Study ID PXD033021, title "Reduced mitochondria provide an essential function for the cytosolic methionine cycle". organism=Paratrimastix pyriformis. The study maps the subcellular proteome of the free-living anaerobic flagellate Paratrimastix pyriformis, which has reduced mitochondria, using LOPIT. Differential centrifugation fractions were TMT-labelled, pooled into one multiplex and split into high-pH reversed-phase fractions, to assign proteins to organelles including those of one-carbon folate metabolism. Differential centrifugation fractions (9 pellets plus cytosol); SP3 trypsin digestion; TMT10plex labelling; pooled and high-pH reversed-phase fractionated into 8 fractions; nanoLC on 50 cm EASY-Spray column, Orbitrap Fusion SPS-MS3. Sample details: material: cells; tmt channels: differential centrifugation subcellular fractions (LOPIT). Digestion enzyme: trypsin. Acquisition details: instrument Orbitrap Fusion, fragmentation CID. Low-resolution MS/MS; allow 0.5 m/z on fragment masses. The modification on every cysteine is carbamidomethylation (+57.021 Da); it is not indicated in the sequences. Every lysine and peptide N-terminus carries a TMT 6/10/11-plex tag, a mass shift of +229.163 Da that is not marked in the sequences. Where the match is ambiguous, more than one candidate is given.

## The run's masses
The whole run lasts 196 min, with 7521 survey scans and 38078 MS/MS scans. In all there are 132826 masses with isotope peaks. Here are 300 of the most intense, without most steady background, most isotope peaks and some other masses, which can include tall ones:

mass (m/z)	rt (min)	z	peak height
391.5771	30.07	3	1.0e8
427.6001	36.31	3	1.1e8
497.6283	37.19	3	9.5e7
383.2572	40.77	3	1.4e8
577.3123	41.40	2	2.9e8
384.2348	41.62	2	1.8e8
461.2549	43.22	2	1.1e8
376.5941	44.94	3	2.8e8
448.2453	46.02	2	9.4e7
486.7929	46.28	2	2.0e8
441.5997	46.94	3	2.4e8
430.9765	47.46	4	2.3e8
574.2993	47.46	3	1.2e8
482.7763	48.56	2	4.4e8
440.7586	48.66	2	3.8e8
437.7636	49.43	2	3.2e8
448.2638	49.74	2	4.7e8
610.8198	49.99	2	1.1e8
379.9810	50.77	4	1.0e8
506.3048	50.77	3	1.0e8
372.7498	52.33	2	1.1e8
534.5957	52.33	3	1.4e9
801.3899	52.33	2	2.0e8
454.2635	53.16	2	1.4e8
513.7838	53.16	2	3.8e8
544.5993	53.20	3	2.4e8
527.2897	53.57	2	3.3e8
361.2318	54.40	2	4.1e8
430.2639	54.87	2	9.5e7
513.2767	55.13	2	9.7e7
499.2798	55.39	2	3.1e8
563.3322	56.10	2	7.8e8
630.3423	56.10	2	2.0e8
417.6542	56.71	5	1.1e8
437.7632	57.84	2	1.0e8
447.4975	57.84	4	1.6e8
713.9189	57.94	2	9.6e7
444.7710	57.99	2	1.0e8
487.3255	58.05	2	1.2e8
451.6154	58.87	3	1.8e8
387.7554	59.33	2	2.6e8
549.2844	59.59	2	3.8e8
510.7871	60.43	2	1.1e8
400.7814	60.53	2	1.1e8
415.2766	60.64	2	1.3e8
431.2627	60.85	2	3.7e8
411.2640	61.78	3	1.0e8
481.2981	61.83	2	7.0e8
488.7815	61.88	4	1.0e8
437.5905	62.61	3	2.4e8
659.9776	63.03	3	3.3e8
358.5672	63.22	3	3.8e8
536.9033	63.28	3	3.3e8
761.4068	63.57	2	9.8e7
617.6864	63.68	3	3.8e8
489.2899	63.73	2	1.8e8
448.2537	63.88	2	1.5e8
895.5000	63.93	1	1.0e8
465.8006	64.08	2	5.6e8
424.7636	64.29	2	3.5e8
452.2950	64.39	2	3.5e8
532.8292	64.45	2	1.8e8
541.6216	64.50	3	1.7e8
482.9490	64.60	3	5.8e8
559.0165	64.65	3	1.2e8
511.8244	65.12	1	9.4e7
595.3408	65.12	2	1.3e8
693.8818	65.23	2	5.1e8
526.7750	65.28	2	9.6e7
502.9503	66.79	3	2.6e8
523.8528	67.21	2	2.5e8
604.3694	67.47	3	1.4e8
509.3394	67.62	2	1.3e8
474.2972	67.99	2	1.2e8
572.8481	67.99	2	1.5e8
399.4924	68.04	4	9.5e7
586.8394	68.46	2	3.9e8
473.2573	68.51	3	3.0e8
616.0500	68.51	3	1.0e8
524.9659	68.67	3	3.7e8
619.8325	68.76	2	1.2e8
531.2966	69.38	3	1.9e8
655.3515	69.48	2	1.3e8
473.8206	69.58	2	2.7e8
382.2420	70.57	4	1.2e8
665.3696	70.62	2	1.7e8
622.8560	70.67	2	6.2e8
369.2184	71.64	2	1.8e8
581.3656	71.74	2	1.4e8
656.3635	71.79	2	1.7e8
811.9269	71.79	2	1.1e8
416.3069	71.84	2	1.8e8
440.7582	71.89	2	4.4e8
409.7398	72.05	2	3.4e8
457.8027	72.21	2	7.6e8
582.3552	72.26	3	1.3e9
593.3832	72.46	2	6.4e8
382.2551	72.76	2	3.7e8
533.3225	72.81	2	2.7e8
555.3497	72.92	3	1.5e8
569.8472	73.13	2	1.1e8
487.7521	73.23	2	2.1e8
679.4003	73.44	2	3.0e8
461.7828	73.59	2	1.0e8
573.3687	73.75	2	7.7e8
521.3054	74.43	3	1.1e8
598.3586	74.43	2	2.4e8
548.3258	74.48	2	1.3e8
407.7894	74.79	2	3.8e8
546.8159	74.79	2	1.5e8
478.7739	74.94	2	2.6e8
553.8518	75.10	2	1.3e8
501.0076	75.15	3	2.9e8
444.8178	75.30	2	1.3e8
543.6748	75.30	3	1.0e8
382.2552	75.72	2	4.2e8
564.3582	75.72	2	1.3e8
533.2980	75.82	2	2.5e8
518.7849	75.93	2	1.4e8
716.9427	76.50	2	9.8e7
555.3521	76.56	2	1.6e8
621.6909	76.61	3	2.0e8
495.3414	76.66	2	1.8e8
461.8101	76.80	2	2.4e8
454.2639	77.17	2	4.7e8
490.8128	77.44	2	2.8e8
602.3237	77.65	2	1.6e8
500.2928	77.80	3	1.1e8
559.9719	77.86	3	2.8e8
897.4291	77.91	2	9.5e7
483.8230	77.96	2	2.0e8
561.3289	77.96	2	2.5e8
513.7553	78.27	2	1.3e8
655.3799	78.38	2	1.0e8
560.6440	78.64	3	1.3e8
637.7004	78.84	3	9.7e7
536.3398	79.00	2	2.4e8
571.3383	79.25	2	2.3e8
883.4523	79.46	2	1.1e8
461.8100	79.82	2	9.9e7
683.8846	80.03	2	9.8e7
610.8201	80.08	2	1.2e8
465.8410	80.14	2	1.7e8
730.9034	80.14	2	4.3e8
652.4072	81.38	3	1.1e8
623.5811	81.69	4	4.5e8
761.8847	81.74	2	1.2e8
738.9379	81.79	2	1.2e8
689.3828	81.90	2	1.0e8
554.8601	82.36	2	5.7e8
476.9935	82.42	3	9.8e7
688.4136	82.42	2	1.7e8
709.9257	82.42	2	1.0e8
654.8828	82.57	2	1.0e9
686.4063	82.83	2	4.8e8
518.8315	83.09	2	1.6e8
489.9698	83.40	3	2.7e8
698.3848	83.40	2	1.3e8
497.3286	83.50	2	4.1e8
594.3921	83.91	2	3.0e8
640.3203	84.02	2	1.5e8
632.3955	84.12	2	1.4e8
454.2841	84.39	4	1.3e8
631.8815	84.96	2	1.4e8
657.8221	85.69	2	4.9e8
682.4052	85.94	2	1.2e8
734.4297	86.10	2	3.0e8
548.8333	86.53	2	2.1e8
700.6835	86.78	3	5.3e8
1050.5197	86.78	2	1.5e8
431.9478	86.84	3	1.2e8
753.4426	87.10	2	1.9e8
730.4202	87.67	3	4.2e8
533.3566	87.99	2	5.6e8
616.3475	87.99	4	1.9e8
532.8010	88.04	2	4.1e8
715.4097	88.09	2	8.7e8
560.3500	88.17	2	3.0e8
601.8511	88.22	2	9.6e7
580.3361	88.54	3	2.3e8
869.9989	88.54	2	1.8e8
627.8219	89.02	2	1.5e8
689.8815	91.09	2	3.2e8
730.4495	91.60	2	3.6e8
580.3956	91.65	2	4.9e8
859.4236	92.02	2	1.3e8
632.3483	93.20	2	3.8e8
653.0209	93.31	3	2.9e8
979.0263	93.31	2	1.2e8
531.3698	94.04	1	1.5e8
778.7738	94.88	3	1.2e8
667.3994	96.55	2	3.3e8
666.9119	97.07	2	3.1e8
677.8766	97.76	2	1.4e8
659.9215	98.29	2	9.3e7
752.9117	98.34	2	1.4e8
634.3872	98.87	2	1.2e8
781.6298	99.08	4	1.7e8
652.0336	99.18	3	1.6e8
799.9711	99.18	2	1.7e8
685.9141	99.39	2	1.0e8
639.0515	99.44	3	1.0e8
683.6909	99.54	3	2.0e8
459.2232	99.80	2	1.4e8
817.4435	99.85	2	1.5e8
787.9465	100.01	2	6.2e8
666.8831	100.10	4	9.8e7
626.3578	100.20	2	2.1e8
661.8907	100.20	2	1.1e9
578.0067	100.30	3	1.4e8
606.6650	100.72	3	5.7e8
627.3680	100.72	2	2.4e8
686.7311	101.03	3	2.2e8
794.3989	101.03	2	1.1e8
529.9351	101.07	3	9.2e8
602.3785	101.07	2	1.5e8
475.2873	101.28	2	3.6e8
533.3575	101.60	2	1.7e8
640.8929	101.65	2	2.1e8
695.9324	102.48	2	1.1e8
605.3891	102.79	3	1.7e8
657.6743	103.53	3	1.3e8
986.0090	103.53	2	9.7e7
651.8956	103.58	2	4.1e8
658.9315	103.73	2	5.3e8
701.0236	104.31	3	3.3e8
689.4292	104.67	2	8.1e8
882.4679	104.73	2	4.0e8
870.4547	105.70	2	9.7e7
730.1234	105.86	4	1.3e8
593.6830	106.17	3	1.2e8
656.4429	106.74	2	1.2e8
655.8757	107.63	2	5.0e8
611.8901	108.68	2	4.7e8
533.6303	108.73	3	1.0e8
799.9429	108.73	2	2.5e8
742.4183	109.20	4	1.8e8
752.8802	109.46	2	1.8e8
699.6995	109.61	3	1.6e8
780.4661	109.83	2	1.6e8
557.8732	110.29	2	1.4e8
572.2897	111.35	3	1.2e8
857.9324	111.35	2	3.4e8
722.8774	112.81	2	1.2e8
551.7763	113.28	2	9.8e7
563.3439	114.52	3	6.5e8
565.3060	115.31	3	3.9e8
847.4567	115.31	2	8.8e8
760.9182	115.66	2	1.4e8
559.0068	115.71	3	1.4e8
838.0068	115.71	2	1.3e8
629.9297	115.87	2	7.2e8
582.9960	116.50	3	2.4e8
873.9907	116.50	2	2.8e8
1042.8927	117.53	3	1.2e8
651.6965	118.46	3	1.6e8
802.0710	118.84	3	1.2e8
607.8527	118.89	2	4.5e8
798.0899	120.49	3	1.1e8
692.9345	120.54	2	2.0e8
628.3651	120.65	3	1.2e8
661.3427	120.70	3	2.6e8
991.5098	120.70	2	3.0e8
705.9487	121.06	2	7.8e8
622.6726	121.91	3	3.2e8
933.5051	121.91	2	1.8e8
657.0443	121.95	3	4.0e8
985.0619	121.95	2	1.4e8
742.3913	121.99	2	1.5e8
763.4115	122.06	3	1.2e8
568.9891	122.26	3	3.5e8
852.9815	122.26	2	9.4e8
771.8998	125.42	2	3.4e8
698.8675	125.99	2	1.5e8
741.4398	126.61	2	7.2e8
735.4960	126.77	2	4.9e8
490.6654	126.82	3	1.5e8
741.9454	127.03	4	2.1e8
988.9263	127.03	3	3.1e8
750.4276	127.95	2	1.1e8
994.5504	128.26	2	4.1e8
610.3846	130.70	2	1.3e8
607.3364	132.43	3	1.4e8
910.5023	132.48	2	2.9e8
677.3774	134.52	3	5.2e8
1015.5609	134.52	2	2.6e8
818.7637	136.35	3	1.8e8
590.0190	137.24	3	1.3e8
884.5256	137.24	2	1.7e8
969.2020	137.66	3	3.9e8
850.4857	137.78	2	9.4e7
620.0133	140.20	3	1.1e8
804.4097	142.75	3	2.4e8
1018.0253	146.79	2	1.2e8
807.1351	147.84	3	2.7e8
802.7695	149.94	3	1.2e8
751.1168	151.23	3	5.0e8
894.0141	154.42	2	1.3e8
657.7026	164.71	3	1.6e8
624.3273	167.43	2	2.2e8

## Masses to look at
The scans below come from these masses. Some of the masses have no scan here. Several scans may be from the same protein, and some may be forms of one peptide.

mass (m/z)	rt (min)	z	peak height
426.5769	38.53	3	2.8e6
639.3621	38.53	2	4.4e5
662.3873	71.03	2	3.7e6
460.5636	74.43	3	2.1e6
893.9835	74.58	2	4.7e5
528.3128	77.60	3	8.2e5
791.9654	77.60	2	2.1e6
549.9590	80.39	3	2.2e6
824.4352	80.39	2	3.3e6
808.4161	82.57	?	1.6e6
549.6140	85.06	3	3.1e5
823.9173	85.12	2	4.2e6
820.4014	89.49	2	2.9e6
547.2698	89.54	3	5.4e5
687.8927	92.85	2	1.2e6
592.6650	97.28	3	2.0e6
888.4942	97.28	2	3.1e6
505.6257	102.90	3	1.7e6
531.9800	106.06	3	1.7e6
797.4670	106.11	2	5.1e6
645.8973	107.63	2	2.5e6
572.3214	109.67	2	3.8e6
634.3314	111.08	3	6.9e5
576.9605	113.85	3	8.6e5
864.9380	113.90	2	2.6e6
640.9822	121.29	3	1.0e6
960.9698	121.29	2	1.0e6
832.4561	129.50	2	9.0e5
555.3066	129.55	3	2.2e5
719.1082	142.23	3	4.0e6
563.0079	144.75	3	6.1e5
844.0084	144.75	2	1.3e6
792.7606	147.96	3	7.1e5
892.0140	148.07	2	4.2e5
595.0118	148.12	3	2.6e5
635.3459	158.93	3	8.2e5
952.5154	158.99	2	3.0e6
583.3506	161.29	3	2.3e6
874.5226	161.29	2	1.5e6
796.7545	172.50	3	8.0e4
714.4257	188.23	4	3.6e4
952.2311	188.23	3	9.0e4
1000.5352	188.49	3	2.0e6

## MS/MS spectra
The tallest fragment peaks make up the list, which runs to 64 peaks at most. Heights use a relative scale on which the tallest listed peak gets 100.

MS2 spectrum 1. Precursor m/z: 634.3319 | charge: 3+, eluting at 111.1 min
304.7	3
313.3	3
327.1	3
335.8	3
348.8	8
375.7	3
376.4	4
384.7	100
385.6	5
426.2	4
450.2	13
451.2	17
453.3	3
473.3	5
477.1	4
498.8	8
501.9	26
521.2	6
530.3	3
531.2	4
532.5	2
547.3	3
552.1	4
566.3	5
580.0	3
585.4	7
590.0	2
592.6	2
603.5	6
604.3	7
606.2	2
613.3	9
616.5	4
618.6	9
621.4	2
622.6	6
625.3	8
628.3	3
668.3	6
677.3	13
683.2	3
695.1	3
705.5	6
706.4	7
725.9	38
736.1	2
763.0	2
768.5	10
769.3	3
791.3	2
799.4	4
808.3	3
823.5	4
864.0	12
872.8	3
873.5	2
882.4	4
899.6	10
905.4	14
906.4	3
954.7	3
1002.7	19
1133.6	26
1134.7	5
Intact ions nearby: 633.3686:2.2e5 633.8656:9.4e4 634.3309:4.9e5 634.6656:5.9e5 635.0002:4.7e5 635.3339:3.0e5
First choice: RGPLDMPPLEDFER - 0.99
Source protein: Dynein heavy chain 17 (PAPYR_7802, A0ABQ8UEL3)
Identified fragments: y3 = 451.2 | y4 = 566.3 | y6 = 808.3 | y7 = 905.4 | y7 2+ = 453.3 | y8 = 1002.7 | y8 2+ = 501.9 | y9 = 1133.6 | b5 = 768.5 | b5 2+ = 384.7 | b6 = 899.6 | b6 2+ = 450.2 | b7 2+ = 498.8 | b11 2+ = 725.9 | b13 2+ = 864.0 | y5-H2O = 677.3 | b5 M+1 = 769.3 | y7 M+1 = 906.4 | y9 M+1 = 1134.7

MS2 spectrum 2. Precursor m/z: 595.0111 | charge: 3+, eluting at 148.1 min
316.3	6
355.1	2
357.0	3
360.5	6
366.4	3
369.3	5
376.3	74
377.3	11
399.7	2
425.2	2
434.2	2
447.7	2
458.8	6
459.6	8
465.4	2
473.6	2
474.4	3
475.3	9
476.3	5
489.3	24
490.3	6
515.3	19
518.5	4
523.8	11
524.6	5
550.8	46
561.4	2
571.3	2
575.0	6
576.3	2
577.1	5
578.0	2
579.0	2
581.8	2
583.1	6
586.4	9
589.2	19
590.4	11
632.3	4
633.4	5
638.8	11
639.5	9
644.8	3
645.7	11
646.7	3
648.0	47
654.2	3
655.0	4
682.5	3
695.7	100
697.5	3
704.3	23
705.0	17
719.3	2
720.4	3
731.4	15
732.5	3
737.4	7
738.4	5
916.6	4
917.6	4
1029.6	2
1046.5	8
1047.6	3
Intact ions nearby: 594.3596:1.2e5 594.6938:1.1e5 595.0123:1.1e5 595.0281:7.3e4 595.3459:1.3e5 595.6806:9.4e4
First choice: GPTFVWEFTLK - 0.99
Source protein: Dynein heavy chain 17 (PAPYR_7802, A0ABQ8UEL3)
Identified fragments: y1 = 376.3 | y2 = 489.3 | y3 = 590.4 | y4 = 737.4 | b4 = 632.3 | b5 = 731.4 | b6 2+ = 459.6 | b7 = 1046.5 | b7 2+ = 523.8 | b9 2+ = 648.0 | b10 2+ = 704.3 | y4-NH3 = 720.4 | b9-H2O 2+ = 638.8 | b10-H2O 2+ = 695.7 | prec-H2O 3+ = 589.2 | y1 M+1 = 377.3 | y2 M+1 = 490.3 | b5 M+1 = 732.5 | b7 M+1 = 1047.6

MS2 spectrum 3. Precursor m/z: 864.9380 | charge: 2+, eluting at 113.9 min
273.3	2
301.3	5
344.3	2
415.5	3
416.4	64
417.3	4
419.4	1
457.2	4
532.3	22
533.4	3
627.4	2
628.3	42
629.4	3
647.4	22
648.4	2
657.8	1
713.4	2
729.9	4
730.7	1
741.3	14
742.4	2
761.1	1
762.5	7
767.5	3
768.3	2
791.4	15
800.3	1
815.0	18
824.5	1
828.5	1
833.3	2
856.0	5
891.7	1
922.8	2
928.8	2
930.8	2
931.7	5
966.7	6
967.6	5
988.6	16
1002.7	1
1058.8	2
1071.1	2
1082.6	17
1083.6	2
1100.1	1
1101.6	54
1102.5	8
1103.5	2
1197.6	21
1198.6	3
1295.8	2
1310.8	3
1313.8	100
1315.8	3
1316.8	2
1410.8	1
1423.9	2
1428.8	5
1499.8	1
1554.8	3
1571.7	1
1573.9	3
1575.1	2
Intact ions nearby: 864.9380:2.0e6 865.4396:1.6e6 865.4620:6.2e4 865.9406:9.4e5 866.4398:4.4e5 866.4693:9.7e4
First choice: ADPDLPEDDILMR - 0.99
Source protein: Dynein heavy chain 17 (PAPYR_7802, A0ABQ8UEL3)
Identified fragments: y4 = 532.3 | y5 = 647.4 | y6 = 762.5 | y8 = 988.6 | y9 = 1101.6 | y11 = 1313.8 | y12 = 1428.8 | b1 = 301.3 | b2 = 416.4 | b4 = 628.3 | b5 = 741.3 | b8 = 1082.6 | b9 = 1197.6 | b10 = 1310.8 | b11 = 1423.9 | b12 = 1554.8 | prec-H2O 2+ = 856.0 | b2 M+1 = 417.3 | y4 M+1 = 533.4 | y5 M+1 = 648.4 | b5 M+1 = 742.4 | y9 M+1 = 1102.5

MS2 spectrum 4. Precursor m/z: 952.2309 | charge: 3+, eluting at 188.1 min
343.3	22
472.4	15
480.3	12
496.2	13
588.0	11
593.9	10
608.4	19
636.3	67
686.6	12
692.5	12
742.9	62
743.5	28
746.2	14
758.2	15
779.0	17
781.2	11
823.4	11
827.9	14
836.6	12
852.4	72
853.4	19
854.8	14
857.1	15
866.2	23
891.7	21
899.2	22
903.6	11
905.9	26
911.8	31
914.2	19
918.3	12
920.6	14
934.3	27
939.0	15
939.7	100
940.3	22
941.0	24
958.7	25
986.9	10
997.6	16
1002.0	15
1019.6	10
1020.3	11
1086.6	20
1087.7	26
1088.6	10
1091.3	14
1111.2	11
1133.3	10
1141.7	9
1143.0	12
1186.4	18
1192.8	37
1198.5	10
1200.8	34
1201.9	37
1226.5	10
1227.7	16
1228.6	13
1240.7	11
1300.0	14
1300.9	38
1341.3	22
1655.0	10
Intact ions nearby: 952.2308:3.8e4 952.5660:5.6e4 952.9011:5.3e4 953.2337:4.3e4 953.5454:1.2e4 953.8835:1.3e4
First choice: LPPVPPQEVGQLAVNFSPALVALLR - 0.99
Source protein: Dynein heavy chain 17 (PAPYR_7802, A0ABQ8UEL3)
Identified fragments: y4 = 472.4 | y8 = 852.4 | y9 = 939.7 | y10 = 1086.6 | y11 = 1200.8 | y12 = 1300.0 | b1 = 343.3 | b4 = 636.3 | b8 = 1087.7 | b14 = 1655.0 | b14 2+ = 827.9 | b17 2+ = 1002.0 | b20 2+ = 1143.0 | b22 2+ = 1227.7 | b12 2+ or y14 2+ = 742.9 | b7 or b16 2+ = 958.7 | y8 M+1 = 853.4 | b8 M+1 = 1088.6

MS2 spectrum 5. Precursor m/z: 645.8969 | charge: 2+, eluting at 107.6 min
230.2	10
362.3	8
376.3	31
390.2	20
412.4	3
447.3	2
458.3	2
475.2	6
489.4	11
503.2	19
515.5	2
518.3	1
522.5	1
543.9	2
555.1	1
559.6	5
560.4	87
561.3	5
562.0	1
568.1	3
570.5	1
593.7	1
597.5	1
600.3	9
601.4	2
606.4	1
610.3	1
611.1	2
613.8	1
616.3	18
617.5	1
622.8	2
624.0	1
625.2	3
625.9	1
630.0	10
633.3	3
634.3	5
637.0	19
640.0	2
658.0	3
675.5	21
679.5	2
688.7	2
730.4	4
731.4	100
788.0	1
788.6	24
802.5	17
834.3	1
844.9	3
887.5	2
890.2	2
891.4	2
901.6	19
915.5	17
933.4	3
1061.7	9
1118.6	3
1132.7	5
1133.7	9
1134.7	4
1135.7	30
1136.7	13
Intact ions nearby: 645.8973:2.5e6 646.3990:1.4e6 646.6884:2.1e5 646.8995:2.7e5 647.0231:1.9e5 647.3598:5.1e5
First choice: CILDAIK - 0.99
Source protein: Dynein heavy chain 17 (PAPYR_7802, A0ABQ8UEL3)
Identified fragments: y1 = 376.3 | y2 = 489.4 | y3 = 560.4 | y4 = 675.5 | y5 = 788.6 | y6 = 901.6 | b1 = 390.2 | b2 = 503.2 | b3 = 616.3 | b4 = 731.4 | b5 = 802.5 | b6 = 915.5 | a1 = 362.3 | a2 = 475.2 | a6 = 887.5 | prec-H2O 2+ = 637.0 | y3 M+1 = 561.3 | b3 M+1 = 617.5

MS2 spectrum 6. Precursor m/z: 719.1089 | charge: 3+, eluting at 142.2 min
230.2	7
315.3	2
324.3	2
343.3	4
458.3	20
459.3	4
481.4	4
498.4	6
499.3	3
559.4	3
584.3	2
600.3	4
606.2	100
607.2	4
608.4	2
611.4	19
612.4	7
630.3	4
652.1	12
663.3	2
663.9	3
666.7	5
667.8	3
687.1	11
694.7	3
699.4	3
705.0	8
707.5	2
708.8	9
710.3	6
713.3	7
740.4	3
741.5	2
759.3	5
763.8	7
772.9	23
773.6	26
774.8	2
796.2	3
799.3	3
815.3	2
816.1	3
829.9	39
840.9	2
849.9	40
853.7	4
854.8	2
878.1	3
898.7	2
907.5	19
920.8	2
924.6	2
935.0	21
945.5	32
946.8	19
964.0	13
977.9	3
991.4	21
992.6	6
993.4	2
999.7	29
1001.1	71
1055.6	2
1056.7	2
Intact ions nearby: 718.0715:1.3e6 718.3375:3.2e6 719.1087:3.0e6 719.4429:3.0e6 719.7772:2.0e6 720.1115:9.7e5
First choice: IDTASLDKLELPLLR - 0.99
Source protein: Dynein heavy chain 17 (PAPYR_7802, A0ABQ8UEL3)
Identified fragments: y4 = 498.4 | y5 = 611.4 | y6 = 740.4 | y7 = 853.7 | y8 2+ = 606.2 | y13 2+ = 849.9 | y14 2+ = 907.5 | b1 = 343.3 | b2 = 458.3 | b3 = 559.4 | b4 = 630.3 | b7 = 945.5 | b8 2+ = 652.1 | b9 2+ = 708.8 | b10 2+ = 772.9 | b11 2+ = 829.9 | b12 2+ = 878.1 | b13 2+ = 935.0 | b14 2+ = 991.4 | b2 M+1 = 459.3 | y4 M+1 = 499.3 | y7 M+1 = 854.8

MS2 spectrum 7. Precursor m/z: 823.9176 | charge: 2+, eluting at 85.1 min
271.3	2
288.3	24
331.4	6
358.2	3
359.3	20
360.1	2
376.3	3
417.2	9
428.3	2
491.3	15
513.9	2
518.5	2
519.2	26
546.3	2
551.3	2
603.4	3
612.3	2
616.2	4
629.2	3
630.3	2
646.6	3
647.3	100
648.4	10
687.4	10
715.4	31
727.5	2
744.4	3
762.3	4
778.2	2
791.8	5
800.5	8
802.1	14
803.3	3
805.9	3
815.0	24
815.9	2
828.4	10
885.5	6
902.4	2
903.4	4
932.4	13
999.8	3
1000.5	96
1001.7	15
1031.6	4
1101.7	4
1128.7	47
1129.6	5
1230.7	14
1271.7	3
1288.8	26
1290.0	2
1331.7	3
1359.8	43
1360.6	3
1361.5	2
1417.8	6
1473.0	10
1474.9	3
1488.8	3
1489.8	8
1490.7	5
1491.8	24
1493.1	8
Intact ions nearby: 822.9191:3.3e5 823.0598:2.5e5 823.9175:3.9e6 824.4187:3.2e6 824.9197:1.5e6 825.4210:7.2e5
First choice: ECPVLGDTEEIR - 0.99
Source protein: Dynein heavy chain 17 (PAPYR_7802, A0ABQ8UEL3)
Identified fragments: y2 = 288.3 | y3 = 417.2 | y4 = 546.3 | y5 = 647.3 | y6 = 762.3 | y8 = 932.4 | y9 = 1031.6 | y10 = 1128.7 | y11 = 1288.8 | b1 = 359.3 | b2 = 519.2 | b3 = 616.2 | b4 = 715.4 | b5 = 828.4 | b6 = 885.5 | b7 = 1000.5 | b8 = 1101.7 | b9 = 1230.7 | b10 = 1359.8 | y6-H2O = 744.4 | y11-NH3 = 1271.7 | a1 = 331.4 | a2 = 491.3 | a4 = 687.4 | a5 = 800.5 | a10 = 1331.7 | prec-H2O 2+ = 815.0 | b1 M+1 = 360.1 | y5 M+1 = 648.4 | y10 M+1 = 1129.6 | b10 M+1 = 1360.6

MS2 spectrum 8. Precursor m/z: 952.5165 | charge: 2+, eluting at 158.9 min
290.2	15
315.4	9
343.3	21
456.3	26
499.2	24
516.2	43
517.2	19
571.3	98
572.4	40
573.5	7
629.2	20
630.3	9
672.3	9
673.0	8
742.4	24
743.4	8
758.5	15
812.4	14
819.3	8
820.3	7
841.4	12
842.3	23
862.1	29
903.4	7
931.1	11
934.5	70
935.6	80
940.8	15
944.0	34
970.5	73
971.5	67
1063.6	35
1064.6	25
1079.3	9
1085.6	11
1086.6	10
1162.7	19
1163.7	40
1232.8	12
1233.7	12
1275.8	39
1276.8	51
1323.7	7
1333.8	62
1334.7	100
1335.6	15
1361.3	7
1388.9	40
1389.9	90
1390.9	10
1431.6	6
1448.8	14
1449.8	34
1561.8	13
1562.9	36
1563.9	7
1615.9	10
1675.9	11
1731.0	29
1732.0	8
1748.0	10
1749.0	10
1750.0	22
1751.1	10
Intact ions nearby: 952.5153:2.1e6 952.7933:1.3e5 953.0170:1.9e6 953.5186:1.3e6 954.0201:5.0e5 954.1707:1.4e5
First choice: LLDTFDEVLLPEDR - 0.99
Source protein: Dynein heavy chain 17 (PAPYR_7802, A0ABQ8UEL3)
Identified fragments: y2 = 290.2 | y4 = 516.2 | y5 = 629.2 | y6 = 742.4 | y7 = 841.4 | y8 = 970.5 | y9 = 1085.6 | y10 = 1232.8 | y11 = 1333.8 | y12 = 1448.8 | y13 = 1561.8 | b1 = 343.3 | b2 = 456.3 | b3 = 571.3 | b4 = 672.3 | b5 = 819.3 | b6 = 934.5 | b7 = 1063.6 | b8 = 1162.7 | b9 = 1275.8 | b10 = 1388.9 | y4-NH3 = 499.2 | y12-NH3 = 1431.6 | a1 = 315.4 | prec-H2O 2+ = 944.0 | y4 M+1 = 517.2 | b3 M+1 = 572.4 | y5 M+1 = 630.3 | y6 M+1 = 743.4 | b7 M+1 = 1064.6

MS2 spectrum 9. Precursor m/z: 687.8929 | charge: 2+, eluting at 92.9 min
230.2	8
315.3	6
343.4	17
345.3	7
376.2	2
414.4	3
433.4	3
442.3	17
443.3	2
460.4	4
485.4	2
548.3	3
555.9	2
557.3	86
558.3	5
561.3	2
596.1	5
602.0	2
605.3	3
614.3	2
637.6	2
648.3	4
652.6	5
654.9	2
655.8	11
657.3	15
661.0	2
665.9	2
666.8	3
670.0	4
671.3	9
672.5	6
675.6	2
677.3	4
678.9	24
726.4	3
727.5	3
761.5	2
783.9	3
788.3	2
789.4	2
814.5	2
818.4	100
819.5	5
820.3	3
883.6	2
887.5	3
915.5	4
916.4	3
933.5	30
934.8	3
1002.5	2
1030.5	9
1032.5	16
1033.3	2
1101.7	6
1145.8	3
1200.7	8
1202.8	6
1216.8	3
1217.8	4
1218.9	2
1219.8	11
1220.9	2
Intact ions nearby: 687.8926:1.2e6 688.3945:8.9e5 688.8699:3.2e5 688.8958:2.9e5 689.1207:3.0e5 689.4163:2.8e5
First choice: LVN[+0.9840]GLSSEAVR - 0.99
Source protein: Dynein heavy chain 17 (PAPYR_7802, A0ABQ8UEL3)
Identified fragments: y3 = 345.3 | y6 = 648.3 | y8 = 818.4 | y9 = 933.5 | y10 = 1032.5 | b1 = 343.4 | b2 = 442.3 | b3 = 557.3 | b4 = 614.3 | b5 = 727.5 | b6 = 814.5 | b8 = 1030.5 | b9 = 1101.7 | b10 = 1200.7 | y9-H2O = 915.5 | b7-H2O = 883.6 | a1 = 315.3 | a2 = 414.4 | prec-H2O 2+ = 678.9 | b2 M+1 = 443.3 | b3 M+1 = 558.3 | y8 M+1 = 819.5

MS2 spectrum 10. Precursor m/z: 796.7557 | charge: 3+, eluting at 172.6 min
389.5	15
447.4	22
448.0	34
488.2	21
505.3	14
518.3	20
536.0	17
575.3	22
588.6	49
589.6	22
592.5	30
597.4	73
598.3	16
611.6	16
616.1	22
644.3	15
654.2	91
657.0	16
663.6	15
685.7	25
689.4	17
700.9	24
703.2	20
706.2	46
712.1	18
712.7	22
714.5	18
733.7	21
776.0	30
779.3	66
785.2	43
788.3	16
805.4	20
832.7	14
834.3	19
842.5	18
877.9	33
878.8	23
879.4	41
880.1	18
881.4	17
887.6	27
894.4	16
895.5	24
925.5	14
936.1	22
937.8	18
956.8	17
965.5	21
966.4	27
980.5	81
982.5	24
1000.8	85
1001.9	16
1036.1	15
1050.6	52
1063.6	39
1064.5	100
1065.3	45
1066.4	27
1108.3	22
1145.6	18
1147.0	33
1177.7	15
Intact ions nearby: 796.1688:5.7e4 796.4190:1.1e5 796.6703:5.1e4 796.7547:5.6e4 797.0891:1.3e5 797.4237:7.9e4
First choice: LPMFSFGTTIVDAYQVVDR - 0.80
Source protein: Dynein heavy chain 17 (PAPYR_7802, A0ABQ8UEL3), if the peptide is right
Identified fragments: y4 = 488.2 | y6 = 779.3 | y8 = 965.5 | y9 = 1064.5 | y10 = 1177.7 | b11 2+ = 712.7 | b16 2+ = 1000.8 | b17 2+ = 1050.6 | b9-H2O 2+ = 597.4 | b14-H2O 2+ = 877.9 | b5 or b13 2+ = 805.4

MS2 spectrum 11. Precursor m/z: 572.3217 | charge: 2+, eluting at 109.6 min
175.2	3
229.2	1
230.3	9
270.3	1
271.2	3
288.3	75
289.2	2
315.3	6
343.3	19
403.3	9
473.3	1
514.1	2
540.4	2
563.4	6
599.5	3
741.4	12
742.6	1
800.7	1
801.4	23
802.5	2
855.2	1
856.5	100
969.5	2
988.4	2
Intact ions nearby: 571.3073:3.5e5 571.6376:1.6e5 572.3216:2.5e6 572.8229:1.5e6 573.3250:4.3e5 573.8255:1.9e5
First choice: IPWDDLR - 0.98
Source protein: Dynein heavy chain 17 (PAPYR_7802, A0ABQ8UEL3)
Identified fragments: y1 = 175.2 | y2 = 288.3 | y3 = 403.3 | y6 = 801.4 | b1 = 343.3 | b4 = 741.4 | b5 = 856.5 | b6 = 969.5 | y2-H2O = 270.3 | y2-NH3 = 271.2 | a1 = 315.3 | prec-H2O 2+ = 563.4 | b4 M+1 = 742.6 | y6 M+1 = 802.5

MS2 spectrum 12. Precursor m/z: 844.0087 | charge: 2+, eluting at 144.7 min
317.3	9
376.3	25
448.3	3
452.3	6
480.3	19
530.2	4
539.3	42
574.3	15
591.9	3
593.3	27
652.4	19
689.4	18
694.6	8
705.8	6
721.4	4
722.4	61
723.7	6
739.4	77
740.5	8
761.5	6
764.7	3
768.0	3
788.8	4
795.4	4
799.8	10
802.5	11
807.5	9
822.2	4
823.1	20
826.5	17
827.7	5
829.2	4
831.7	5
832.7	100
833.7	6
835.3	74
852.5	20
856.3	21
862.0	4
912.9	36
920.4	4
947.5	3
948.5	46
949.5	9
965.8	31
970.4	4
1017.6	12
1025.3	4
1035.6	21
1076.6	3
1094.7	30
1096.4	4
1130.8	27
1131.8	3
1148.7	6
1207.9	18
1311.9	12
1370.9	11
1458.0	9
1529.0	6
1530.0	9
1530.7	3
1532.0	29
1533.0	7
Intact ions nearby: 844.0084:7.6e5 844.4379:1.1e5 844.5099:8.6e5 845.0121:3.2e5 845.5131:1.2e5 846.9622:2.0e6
First choice: SYLELISLYK - 0.99
Source protein: Dynein heavy chain 17 (PAPYR_7802, A0ABQ8UEL3)
Identified fragments: y1 = 376.3 | y2 = 539.3 | y3 = 652.4 | y4 = 739.4 | y5 = 852.5 | y6 = 965.8 | y7 = 1094.7 | y8 = 1207.9 | y9 = 1370.9 | b1 = 317.3 | b2 = 480.3 | b3 = 593.3 | b4 = 722.4 | b6 = 948.5 | b7 = 1035.6 | b8 = 1148.7 | b9 = 1311.9 | y4-H2O = 721.4 | y6-H2O = 947.5 | y7-H2O = 1076.6 | b7-H2O = 1017.6 | b8-H2O = 1130.8 | a2 = 452.3 | a4 = 694.6 | a5 = 807.5 | y4 M+1 = 740.5 | b6 M+1 = 949.5 | b8-H2O M+1 = 1131.8

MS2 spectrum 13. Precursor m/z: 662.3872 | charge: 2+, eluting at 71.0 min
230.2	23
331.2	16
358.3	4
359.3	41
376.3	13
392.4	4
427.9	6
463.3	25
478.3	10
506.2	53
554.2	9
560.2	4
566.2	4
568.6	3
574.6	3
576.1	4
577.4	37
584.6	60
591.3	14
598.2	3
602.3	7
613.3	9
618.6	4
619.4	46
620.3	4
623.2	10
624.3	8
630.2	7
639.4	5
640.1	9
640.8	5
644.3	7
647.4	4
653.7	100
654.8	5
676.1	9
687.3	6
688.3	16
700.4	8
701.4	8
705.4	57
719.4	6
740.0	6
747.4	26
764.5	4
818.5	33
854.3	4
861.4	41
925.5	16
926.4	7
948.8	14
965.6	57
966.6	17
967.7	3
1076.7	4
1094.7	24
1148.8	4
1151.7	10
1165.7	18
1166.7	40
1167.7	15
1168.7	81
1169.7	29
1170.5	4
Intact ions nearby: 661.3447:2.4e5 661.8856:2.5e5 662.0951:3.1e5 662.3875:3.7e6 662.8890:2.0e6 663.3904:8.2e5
First choice: EFIQNSK - 0.99
Source protein: Dynein heavy chain 17 (PAPYR_7802, A0ABQ8UEL3)
Identified fragments: y1 = 376.3 | y2 = 463.3 | y3 = 577.4 | y4 = 705.4 | y5 = 818.5 | y6 = 965.6 | b1 = 359.3 | b2 = 506.2 | b3 = 619.4 | b4 = 747.4 | b5 = 861.4 | y1-H2O = 358.3 | y4-NH3 = 688.3 | b3-NH3 = 602.3 | a1 = 331.2 | a2 = 478.3 | a3 = 591.3 | a4 = 719.4 | prec-H2O 2+ = 653.7 | b3 M+1 = 620.3 | y6 M+1 = 966.6

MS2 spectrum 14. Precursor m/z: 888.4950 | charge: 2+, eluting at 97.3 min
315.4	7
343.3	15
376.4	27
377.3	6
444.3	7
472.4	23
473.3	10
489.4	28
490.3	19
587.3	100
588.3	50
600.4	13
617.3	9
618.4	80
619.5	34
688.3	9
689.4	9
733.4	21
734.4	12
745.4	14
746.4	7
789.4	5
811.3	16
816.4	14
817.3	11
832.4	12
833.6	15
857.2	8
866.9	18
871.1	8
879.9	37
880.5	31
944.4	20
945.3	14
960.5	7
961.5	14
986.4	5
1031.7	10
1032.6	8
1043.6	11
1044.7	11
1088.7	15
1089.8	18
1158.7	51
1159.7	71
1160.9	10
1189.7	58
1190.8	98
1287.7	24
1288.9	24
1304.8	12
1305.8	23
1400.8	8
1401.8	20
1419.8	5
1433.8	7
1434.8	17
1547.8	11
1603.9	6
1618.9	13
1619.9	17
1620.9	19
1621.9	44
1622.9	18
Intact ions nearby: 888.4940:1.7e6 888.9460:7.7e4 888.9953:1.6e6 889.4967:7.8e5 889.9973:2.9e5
First choice: LEDTGAQVDELK - 0.99
Source protein: Dynein heavy chain 17 (PAPYR_7802, A0ABQ8UEL3)
Identified fragments: y1 = 376.4 | y2 = 489.4 | y3 = 618.4 | y4 = 733.4 | y5 = 832.4 | y6 = 960.5 | y7 = 1031.7 | y8 = 1088.7 | y9 = 1189.7 | y10 = 1304.8 | y11 = 1433.8 | b1 = 343.3 | b2 = 472.4 | b3 = 587.3 | b4 = 688.3 | b5 = 745.4 | b6 = 816.4 | b7 = 944.4 | b8 = 1043.6 | b9 = 1158.7 | b10 = 1287.7 | b11 = 1400.8 | y3-H2O = 600.4 | a1 = 315.4 | a2 = 444.3 | prec-H2O 2+ = 879.9 | y1 M+1 = 377.3 | b3 M+1 = 588.3 | y3 M+1 = 619.5 | y4 M+1 = 734.4 | b5 M+1 = 746.4 | b7 M+1 = 945.3 | y7 M+1 = 1032.6 | b10 M+1 = 1288.9

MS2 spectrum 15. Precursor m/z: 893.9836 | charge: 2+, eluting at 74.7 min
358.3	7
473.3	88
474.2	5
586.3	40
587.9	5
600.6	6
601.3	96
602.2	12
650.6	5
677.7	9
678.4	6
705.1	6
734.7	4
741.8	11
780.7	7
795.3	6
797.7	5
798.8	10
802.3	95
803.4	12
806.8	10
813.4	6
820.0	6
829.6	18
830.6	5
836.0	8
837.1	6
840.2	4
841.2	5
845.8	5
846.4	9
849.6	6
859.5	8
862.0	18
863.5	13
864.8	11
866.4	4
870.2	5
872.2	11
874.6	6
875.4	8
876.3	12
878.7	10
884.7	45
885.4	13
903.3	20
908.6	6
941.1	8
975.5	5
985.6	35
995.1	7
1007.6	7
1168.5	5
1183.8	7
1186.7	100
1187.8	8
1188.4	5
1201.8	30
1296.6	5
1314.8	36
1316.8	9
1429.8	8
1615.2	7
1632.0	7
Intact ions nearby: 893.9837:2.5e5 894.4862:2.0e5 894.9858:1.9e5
First choice: QLDTDTPADGAPK - 0.99
Source protein: Dynein heavy chain 17 (PAPYR_7802, A0ABQ8UEL3)
Identified fragments: y2 = 473.3 | y4 = 601.3 | y8 = 985.6 | y10 = 1201.8 | y11 = 1316.8 | y12 = 1429.8 | b3 = 586.3 | b5 = 802.3 | b6 = 903.3 | b9 = 1186.7 | b11 = 1314.8 | y7-H2O = 866.4 | b9-H2O = 1168.5 | b11-H2O = 1296.6 | a6 = 875.4 | y2 M+1 = 474.2 | y4 M+1 = 602.2 | b5 M+1 = 803.4 | b9 M+1 = 1187.8

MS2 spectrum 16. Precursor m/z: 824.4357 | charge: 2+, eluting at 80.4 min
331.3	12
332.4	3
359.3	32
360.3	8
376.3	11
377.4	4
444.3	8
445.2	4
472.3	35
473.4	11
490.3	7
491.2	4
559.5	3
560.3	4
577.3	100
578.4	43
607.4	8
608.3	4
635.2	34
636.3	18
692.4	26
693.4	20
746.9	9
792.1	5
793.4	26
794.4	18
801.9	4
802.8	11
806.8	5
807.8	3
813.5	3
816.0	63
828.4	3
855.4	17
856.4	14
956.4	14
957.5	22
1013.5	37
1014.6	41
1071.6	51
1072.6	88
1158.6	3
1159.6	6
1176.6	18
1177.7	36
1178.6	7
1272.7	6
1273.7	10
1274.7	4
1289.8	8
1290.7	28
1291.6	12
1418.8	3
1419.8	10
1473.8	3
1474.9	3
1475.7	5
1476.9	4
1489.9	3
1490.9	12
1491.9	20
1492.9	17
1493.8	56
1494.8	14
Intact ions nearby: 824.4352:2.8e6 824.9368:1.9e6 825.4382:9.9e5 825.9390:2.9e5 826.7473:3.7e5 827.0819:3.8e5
First choice: ELYGYTDSNK - 0.99
Source protein: Dynein heavy chain 17 (PAPYR_7802, A0ABQ8UEL3)
Identified fragments: y1 = 376.3 | y2 = 490.3 | y3 = 577.3 | y5 = 793.4 | y7 = 1013.5 | y8 = 1176.6 | y9 = 1289.8 | b1 = 359.3 | b2 = 472.3 | b3 = 635.2 | b5 = 855.4 | b7 = 1071.6 | y3-NH3 = 560.3 | y8-NH3 = 1159.6 | a1 = 331.3 | a2 = 444.3 | a3 = 607.4 | y4 or b4 = 692.4 | y6 or b6 = 956.4 | b1 M+1 = 360.3 | y1 M+1 = 377.4 | b2 M+1 = 473.4 | y3 M+1 = 578.4 | b3 M+1 = 636.3 | y5 M+1 = 794.4

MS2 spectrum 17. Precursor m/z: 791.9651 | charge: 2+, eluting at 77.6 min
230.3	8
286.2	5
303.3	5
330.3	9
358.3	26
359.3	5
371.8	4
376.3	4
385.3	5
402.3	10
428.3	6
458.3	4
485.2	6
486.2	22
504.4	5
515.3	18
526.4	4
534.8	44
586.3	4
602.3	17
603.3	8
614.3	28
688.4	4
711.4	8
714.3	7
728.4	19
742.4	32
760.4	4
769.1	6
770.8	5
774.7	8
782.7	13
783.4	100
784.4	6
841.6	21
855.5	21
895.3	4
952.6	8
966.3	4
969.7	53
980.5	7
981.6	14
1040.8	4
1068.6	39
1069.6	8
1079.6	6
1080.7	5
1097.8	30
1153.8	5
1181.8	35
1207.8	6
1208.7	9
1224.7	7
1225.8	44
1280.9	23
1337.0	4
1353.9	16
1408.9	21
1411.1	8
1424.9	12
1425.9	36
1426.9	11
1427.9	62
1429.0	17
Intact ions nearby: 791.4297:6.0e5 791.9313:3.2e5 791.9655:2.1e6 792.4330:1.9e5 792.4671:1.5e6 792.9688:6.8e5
First choice: QQQQLNVLVQR - 0.99
Source protein: Dynein heavy chain 17 (PAPYR_7802, A0ABQ8UEL3)
Identified fragments: y2 = 303.3 | y3 = 402.3 | y4 = 515.3 | y6 = 728.4 | y7 = 841.6 | y8 = 969.7 | y9 = 1097.8 | y10 = 1225.8 | b1 = 358.3 | b2 = 486.2 | b4 = 742.4 | b5 = 855.5 | b7 = 1068.6 | b8 = 1181.8 | b9 = 1280.9 | b10 = 1408.9 | y2-NH3 = 286.2 | y3-NH3 = 385.3 | y6-NH3 = 711.4 | y9-H2O = 1079.6 | y10-H2O = 1207.8 | y10-NH3 = 1208.7 | a1 = 330.3 | a2 = 458.3 | a3 = 586.3 | a4 = 714.3 | a8 = 1153.8 | b3 or y5 = 614.3 | prec-H2O 2+ = 783.4 | b1 M+1 = 359.3 | b7 M+1 = 1069.6

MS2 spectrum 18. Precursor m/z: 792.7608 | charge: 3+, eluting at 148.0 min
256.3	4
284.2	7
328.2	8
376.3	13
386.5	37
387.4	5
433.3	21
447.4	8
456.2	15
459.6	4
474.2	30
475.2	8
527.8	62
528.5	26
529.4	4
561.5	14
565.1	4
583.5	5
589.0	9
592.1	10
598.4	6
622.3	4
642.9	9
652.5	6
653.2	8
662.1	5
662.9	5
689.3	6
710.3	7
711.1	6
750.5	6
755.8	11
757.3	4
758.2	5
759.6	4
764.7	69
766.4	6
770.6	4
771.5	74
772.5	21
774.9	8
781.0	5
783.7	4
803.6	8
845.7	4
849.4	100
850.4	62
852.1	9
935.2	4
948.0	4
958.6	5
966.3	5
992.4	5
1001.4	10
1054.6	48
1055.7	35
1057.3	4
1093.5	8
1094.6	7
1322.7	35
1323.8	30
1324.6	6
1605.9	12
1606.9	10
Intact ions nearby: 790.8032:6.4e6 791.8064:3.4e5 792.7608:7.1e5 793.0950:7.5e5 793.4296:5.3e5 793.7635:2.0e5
First choice: EDEFVPFTQPWPLQGK - 0.99
Source protein: Dynein heavy chain 17 (PAPYR_7802, A0ABQ8UEL3)
Identified fragments: y1 = 376.3 | y2 = 433.3 | y3 = 561.5 | y5 = 771.5 | y5 2+ = 386.5 | y7 = 1054.6 | y7 2+ = 527.8 | y8 2+ = 592.1 | y11 2+ = 764.7 | b2 = 474.2 | b4 = 750.5 | b5 = 849.4 | b7 = 1093.5 | b9 = 1322.7 | b9 2+ = 662.1 | b10 2+ = 710.3 | b11 = 1605.9 | b11 2+ = 803.6 | b12 2+ = 852.1 | b2-H2O = 456.2 | b8-H2O 2+ = 589.0 | y11-H2O 2+ or y11-NH3 2+ = 755.8 | b15 2+ or y15-NH3 2+ = 1001.4 | b2 M+1 = 475.2 | y5 M+1 = 772.5 | b5 M+1 = 850.4 | y7 M+1 = 1055.7 | b9 M+1 = 1323.8 | b11 M+1 = 1606.9

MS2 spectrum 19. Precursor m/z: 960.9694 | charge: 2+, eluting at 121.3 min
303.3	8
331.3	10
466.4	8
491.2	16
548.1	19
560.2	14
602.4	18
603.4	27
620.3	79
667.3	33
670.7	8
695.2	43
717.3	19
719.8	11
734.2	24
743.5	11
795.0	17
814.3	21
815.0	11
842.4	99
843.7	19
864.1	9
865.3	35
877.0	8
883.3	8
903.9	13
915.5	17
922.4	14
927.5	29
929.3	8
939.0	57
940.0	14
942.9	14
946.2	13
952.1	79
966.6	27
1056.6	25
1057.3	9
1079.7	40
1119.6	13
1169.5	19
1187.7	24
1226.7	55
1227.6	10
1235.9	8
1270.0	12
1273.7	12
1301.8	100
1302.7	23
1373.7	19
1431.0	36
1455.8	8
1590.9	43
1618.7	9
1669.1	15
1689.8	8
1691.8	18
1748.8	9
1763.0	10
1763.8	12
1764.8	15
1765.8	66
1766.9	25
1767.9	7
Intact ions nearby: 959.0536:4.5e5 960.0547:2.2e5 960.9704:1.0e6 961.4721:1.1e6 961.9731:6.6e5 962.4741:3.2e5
First choice: TCGFFITMNPGYAGR - 0.99
Source protein: Dynein heavy chain 17 (PAPYR_7802, A0ABQ8UEL3)
Identified fragments: y4 = 466.4 | y6 = 620.3 | y7 = 734.2 | y8 = 865.3 | y9 = 966.6 | y10 = 1079.7 | y11 = 1226.7 | y12 = 1373.7 | y13 = 1431.0 | y14 = 1590.9 | b1 = 331.3 | b2 = 491.2 | b3 = 548.1 | b4 = 695.2 | b5 = 842.4 | b7 = 1056.6 | b8 = 1187.7 | b9 = 1301.8 | b11 = 1455.8 | b12 = 1618.7 | b13 = 1689.8 | y6-H2O = 602.4 | y6-NH3 = 603.4 | y7-NH3 = 717.3 | b8-H2O = 1169.5 | a6 = 927.5 | a9 = 1273.7 | prec-H2O 2+ = 952.1 | y11 M+1 = 1227.6 | b9 M+1 = 1302.7

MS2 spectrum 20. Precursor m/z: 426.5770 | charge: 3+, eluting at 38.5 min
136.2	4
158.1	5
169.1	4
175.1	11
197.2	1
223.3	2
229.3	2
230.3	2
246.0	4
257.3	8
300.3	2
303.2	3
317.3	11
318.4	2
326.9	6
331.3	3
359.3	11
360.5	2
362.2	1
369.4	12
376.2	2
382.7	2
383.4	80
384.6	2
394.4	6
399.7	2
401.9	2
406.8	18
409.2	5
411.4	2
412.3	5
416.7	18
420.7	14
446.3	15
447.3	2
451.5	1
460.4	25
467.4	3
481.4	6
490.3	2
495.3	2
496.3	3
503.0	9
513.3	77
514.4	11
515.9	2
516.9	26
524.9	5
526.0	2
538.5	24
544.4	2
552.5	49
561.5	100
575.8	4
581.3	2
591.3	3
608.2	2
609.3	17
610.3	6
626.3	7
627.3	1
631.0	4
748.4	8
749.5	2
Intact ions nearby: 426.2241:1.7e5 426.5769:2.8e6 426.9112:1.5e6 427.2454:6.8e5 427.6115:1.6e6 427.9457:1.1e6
First choice: ESYRPVAAR - 0.99
Source protein: Dynein heavy chain 17 (PAPYR_7802, A0ABQ8UEL3)
Identified fragments: y1 = 175.1 | y3 = 317.3 | y5 = 513.3 | y5 2+ = 257.3 | y7 2+ = 416.7 | y8 2+ = 460.4 | b1 = 359.3 | b2 = 446.3 | b3 = 609.3 | b4 2+ = 383.4 | b6 2+ = 481.4 | b7 2+ = 516.9 | b8 2+ = 552.5 | y1-NH3 = 158.1 | y5-NH3 = 496.3 | b3-H2O = 591.3 | b4-NH3 = 748.4 | a1 = 331.3 | a3 = 581.3 | prec-H2O 3+ = 420.7 | immonium Y = 136.2 | b2 M+1 = 447.3 | y5 M+1 = 514.4 | b3 M+1 = 610.3 | b4-NH3 M+1 = 749.5

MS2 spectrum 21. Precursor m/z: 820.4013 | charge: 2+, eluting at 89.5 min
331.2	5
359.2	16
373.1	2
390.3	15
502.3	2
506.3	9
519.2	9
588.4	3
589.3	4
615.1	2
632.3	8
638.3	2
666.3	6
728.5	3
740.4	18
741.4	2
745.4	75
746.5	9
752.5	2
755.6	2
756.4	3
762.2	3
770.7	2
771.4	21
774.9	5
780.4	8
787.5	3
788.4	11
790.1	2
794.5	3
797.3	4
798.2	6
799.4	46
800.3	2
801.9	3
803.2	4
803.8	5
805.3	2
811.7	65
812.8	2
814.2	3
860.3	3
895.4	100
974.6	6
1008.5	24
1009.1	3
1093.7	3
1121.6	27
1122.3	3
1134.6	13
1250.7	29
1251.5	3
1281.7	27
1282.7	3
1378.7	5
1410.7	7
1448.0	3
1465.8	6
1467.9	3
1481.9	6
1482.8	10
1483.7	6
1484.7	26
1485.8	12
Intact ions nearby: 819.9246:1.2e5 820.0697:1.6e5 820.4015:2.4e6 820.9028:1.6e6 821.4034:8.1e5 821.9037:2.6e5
First choice: EFCNDLIEQSR - 0.99
Source protein: Dynein heavy chain 17 (PAPYR_7802, A0ABQ8UEL3)
Identified fragments: y3 = 390.3 | y4 = 519.2 | y5 = 632.3 | y6 = 745.4 | y8 = 974.6 | y9 = 1134.6 | y10 = 1281.7 | b1 = 359.2 | b2 = 506.3 | b3 = 666.3 | b4 = 780.4 | b5 = 895.4 | b6 = 1008.5 | b7 = 1121.6 | b8 = 1250.7 | b9 = 1378.7 | b10 = 1465.8 | y4-NH3 = 502.3 | y6-NH3 = 728.5 | a1 = 331.2 | a3 = 638.3 | a4 = 752.5 | a7 = 1093.7 | prec-H2O 2+ = 811.7 | y6 M+1 = 746.5 | y10 M+1 = 1282.7

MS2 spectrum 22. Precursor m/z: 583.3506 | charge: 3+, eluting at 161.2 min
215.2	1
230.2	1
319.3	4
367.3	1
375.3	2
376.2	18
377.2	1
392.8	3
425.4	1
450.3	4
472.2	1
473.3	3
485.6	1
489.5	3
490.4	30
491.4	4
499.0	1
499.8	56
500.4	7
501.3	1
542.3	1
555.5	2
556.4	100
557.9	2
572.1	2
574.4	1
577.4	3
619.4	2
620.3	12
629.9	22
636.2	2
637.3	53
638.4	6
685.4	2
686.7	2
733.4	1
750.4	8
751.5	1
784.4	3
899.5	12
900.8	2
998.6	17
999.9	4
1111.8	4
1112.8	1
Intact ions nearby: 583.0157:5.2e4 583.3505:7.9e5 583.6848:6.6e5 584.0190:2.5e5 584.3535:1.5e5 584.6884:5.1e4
First choice: VQDLVDVIFNK - 0.99
Source protein: Dynein heavy chain 17 (PAPYR_7802, A0ABQ8UEL3)
Identified fragments: y1 = 376.2 | y2 = 490.4 | y3 = 637.3 | y3 2+ = 319.3 | y4 = 750.4 | b4 = 685.4 | b5 = 784.4 | b5 2+ = 392.8 | b6 = 899.5 | b6 2+ = 450.3 | b7 = 998.6 | b7 2+ = 499.8 | b8 = 1111.8 | b8 2+ = 556.4 | b9 2+ = 629.9 | y2-NH3 = 473.3 | y3-NH3 = 620.3 | prec-H2O 3+ = 577.4 | y1 M+1 = 377.2 | y2 M+1 = 491.4 | y3 M+1 = 638.4 | y4 M+1 = 751.5 | b8 M+1 = 1112.8

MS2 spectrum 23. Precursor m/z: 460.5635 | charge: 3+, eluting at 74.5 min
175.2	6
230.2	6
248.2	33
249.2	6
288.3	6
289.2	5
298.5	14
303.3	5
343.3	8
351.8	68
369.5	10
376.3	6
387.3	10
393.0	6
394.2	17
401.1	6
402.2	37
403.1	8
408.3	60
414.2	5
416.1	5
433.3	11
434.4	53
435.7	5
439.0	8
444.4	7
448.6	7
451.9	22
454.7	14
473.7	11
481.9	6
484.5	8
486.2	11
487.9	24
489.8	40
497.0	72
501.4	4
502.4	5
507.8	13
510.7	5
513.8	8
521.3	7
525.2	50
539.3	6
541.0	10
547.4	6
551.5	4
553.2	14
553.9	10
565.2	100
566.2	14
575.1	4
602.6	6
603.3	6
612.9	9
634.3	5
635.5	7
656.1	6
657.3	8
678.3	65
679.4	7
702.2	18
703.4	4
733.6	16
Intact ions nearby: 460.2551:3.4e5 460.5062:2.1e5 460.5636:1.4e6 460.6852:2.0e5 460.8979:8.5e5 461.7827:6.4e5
First choice: GDYLHMMQR - 0.99
Source protein: Dynein heavy chain 17 (PAPYR_7802, A0ABQ8UEL3)
Identified fragments: y1 = 175.2 | y2 = 303.3 | y3 = 434.4 | y5 = 702.2 | y5 2+ = 351.8 | y7 2+ = 489.8 | b2 = 402.2 | b4 = 678.3 | b6 2+ = 473.7 | b8 2+ = 603.3 | y6 2+ or b5 2+ = 408.3 | y4 or b3 = 565.2 | prec-H2O 3+ = 454.7 | b2 M+1 = 403.1 | b4 M+1 = 679.4 | y5 M+1 = 703.4

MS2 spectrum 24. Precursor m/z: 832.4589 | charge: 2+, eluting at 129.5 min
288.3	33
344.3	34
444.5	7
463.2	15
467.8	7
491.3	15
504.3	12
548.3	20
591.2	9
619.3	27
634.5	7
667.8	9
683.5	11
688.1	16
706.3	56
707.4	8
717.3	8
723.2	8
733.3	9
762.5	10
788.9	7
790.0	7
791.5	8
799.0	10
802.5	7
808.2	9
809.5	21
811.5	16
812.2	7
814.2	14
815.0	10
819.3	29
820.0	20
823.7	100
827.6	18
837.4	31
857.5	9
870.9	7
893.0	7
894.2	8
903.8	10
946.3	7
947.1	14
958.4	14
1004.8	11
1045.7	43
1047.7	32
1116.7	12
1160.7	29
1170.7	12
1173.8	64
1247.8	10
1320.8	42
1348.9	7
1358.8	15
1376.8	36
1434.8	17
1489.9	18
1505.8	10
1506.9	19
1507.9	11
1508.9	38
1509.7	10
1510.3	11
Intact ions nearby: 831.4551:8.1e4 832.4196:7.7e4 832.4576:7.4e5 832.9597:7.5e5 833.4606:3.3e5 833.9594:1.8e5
First choice: NFGASMPLISELR - 0.99
Source protein: Dynein heavy chain 17 (PAPYR_7802, A0ABQ8UEL3)
Identified fragments: y2 = 288.3 | y4 = 504.3 | y7 = 827.6 | y9 = 1045.7 | y10 = 1116.7 | y11 = 1173.8 | y12 = 1320.8 | b1 = 344.3 | b2 = 491.3 | b3 = 548.3 | b4 = 619.3 | b5 = 706.3 | b6 = 837.4 | b8 = 1047.7 | b9 = 1160.7 | b10 = 1247.8 | b11 = 1376.8 | b12 = 1489.9 | b11-H2O = 1358.8 | a2 = 463.2 | a11 = 1348.9 | a6 or y7-H2O = 809.5 | prec-H2O 2+ = 823.7 | b5 M+1 = 707.4

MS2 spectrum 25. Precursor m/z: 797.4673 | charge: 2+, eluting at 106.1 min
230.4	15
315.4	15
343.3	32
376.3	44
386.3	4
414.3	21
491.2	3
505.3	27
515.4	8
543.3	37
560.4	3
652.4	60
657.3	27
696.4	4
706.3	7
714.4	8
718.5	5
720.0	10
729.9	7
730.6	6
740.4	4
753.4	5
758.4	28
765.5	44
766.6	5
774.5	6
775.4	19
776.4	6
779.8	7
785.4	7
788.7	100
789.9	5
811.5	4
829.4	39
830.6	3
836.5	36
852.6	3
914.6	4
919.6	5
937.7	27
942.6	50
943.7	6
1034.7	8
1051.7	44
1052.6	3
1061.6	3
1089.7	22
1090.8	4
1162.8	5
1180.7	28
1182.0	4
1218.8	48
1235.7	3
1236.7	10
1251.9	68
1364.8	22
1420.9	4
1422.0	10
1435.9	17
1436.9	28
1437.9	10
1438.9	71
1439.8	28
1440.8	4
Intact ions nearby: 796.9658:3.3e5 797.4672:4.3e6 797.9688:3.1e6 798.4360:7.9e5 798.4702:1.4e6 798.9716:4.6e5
First choice: LAENTALFEK - 0.99
Source protein: Dynein heavy chain 17 (PAPYR_7802, A0ABQ8UEL3)
Identified fragments: y1 = 376.3 | y2 = 505.3 | y3 = 652.4 | y4 = 765.5 | y5 = 836.5 | y6 = 937.7 | y7 = 1051.7 | y8 = 1180.7 | y9 = 1251.9 | b1 = 343.3 | b2 = 414.3 | b3 = 543.3 | b4 = 657.3 | b5 = 758.4 | b6 = 829.4 | b7 = 942.6 | b8 = 1089.7 | b9 = 1218.8 | y6-H2O = 919.6 | y7-NH3 = 1034.7 | y8-H2O = 1162.8 | b5-H2O = 740.4 | b6-H2O = 811.5 | a1 = 315.4 | a2 = 386.3 | a3 = 515.4 | a5 = 730.6 | a7 = 914.6 | a8 = 1061.6 | prec-H2O 2+ = 788.7 | y4 M+1 = 766.6 | b6 M+1 = 830.6 | b7 M+1 = 943.7 | y7 M+1 = 1052.6 | b8 M+1 = 1090.8

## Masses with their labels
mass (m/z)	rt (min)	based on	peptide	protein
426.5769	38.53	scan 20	ESYRPVAAR	Dynein heavy chain 17 (A0ABQ8UEL3)
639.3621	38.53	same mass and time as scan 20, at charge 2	ESYRPVAAR	Dynein heavy chain 17 (A0ABQ8UEL3)
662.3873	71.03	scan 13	EFIQNSK	Dynein heavy chain 17 (A0ABQ8UEL3)
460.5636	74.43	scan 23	GDYLHMMQR	Dynein heavy chain 17 (A0ABQ8UEL3)
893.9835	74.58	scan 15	QLDTDTPADGAPK	Dynein heavy chain 17 (A0ABQ8UEL3)
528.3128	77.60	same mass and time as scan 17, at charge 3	QQQQLNVLVQR	Dynein heavy chain 17 (A0ABQ8UEL3)
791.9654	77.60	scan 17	QQQQLNVLVQR	Dynein heavy chain 17 (A0ABQ8UEL3)
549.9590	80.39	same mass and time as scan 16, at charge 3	ELYGYTDSNK	Dynein heavy chain 17 (A0ABQ8UEL3)
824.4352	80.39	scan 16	ELYGYTDSNK	Dynein heavy chain 17 (A0ABQ8UEL3)
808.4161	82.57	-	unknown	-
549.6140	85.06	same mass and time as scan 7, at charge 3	ECPVLGDTEEIR	Dynein heavy chain 17 (A0ABQ8UEL3)
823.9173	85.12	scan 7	ECPVLGDTEEIR	Dynein heavy chain 17 (A0ABQ8UEL3)
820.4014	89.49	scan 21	EFCNDLIEQSR	Dynein heavy chain 17 (A0ABQ8UEL3)
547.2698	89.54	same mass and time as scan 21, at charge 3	EFCNDLIEQSR	Dynein heavy chain 17 (A0ABQ8UEL3)
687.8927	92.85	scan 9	LVN[+0.9840]GLSSEAVR	Dynein heavy chain 17 (A0ABQ8UEL3)
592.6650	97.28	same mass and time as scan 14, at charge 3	LEDTGAQVDELK	Dynein heavy chain 17 (A0ABQ8UEL3)
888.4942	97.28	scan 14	LEDTGAQVDELK	Dynein heavy chain 17 (A0ABQ8UEL3)
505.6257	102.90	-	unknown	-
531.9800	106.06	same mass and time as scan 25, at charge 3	LAENTALFEK	Dynein heavy chain 17 (A0ABQ8UEL3)
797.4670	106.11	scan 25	LAENTALFEK	Dynein heavy chain 17 (A0ABQ8UEL3)
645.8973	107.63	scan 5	CILDAIK	Dynein heavy chain 17 (A0ABQ8UEL3)
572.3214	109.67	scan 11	IPWDDLR	Dynein heavy chain 17 (A0ABQ8UEL3)
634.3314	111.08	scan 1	RGPLDMPPLEDFER	Dynein heavy chain 17 (A0ABQ8UEL3)
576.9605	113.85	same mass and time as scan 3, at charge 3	ADPDLPEDDILMR	Dynein heavy chain 17 (A0ABQ8UEL3)
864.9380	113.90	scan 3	ADPDLPEDDILMR	Dynein heavy chain 17 (A0ABQ8UEL3)
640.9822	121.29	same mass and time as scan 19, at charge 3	TCGFFITMNPGYAGR	Dynein heavy chain 17 (A0ABQ8UEL3)
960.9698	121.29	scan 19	TCGFFITMNPGYAGR	Dynein heavy chain 17 (A0ABQ8UEL3)
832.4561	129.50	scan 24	NFGASMPLISELR	Dynein heavy chain 17 (A0ABQ8UEL3)
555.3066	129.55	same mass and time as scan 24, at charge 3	NFGASMPLISELR	Dynein heavy chain 17 (A0ABQ8UEL3)
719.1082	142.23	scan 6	IDTASLDKLELPLLR	Dynein heavy chain 17 (A0ABQ8UEL3)
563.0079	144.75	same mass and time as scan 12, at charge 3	SYLELISLYK	Dynein heavy chain 17 (A0ABQ8UEL3)
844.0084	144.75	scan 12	SYLELISLYK	Dynein heavy chain 17 (A0ABQ8UEL3)
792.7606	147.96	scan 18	EDEFVPFTQPWPLQGK	Dynein heavy chain 17 (A0ABQ8UEL3)
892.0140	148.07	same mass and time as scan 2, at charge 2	GPTFVWEFTLK	Dynein heavy chain 17 (A0ABQ8UEL3)
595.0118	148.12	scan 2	GPTFVWEFTLK	Dynein heavy chain 17 (A0ABQ8UEL3)
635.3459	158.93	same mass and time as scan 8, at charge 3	LLDTFDEVLLPEDR	Dynein heavy chain 17 (A0ABQ8UEL3)
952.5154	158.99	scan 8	LLDTFDEVLLPEDR	Dynein heavy chain 17 (A0ABQ8UEL3)
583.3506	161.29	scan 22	VQDLVDVIFNK	Dynein heavy chain 17 (A0ABQ8UEL3)
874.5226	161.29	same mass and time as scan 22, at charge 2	VQDLVDVIFNK	Dynein heavy chain 17 (A0ABQ8UEL3)
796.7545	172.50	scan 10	LPMFSFGTTIVDAYQVVDR (uncertain)	Dynein heavy chain 17 (A0ABQ8UEL3), if the peptide is right
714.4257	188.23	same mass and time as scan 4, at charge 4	LPPVPPQEVGQLAVNFSPALVALLR	Dynein heavy chain 17 (A0ABQ8UEL3)
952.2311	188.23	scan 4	LPPVPPQEVGQLAVNFSPALVALLR	Dynein heavy chain 17 (A0ABQ8UEL3)
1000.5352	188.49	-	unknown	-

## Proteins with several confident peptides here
- Scans 1, 2, 3, 4, 5, 6, 7, 8, 9, 11, 12, 13, 14, 15, 16, 17, 18, 19, 20, 21, 22, 23, 24 and 25: 24 peptides of Dynein heavy chain 17 (PAPYR_7802, A0ABQ8UEL3). These scans cover residues 371-381, 549-562, 587-593, 667-681, 683-707, 802-812, 995-1003, 1076-1088, 1119-1132, 1526-1538, 1617-1628, 1853-1868, 1882-1892, 2070-2076, 2096-2110, 2191-2203, 2349-2358, 3270-3279, 3303-3314, 3544-3553, 3578-3588, 3899-3907, 4453-4459 and 4807-4817 of its 4837 residues. Scan 10 may belong here too.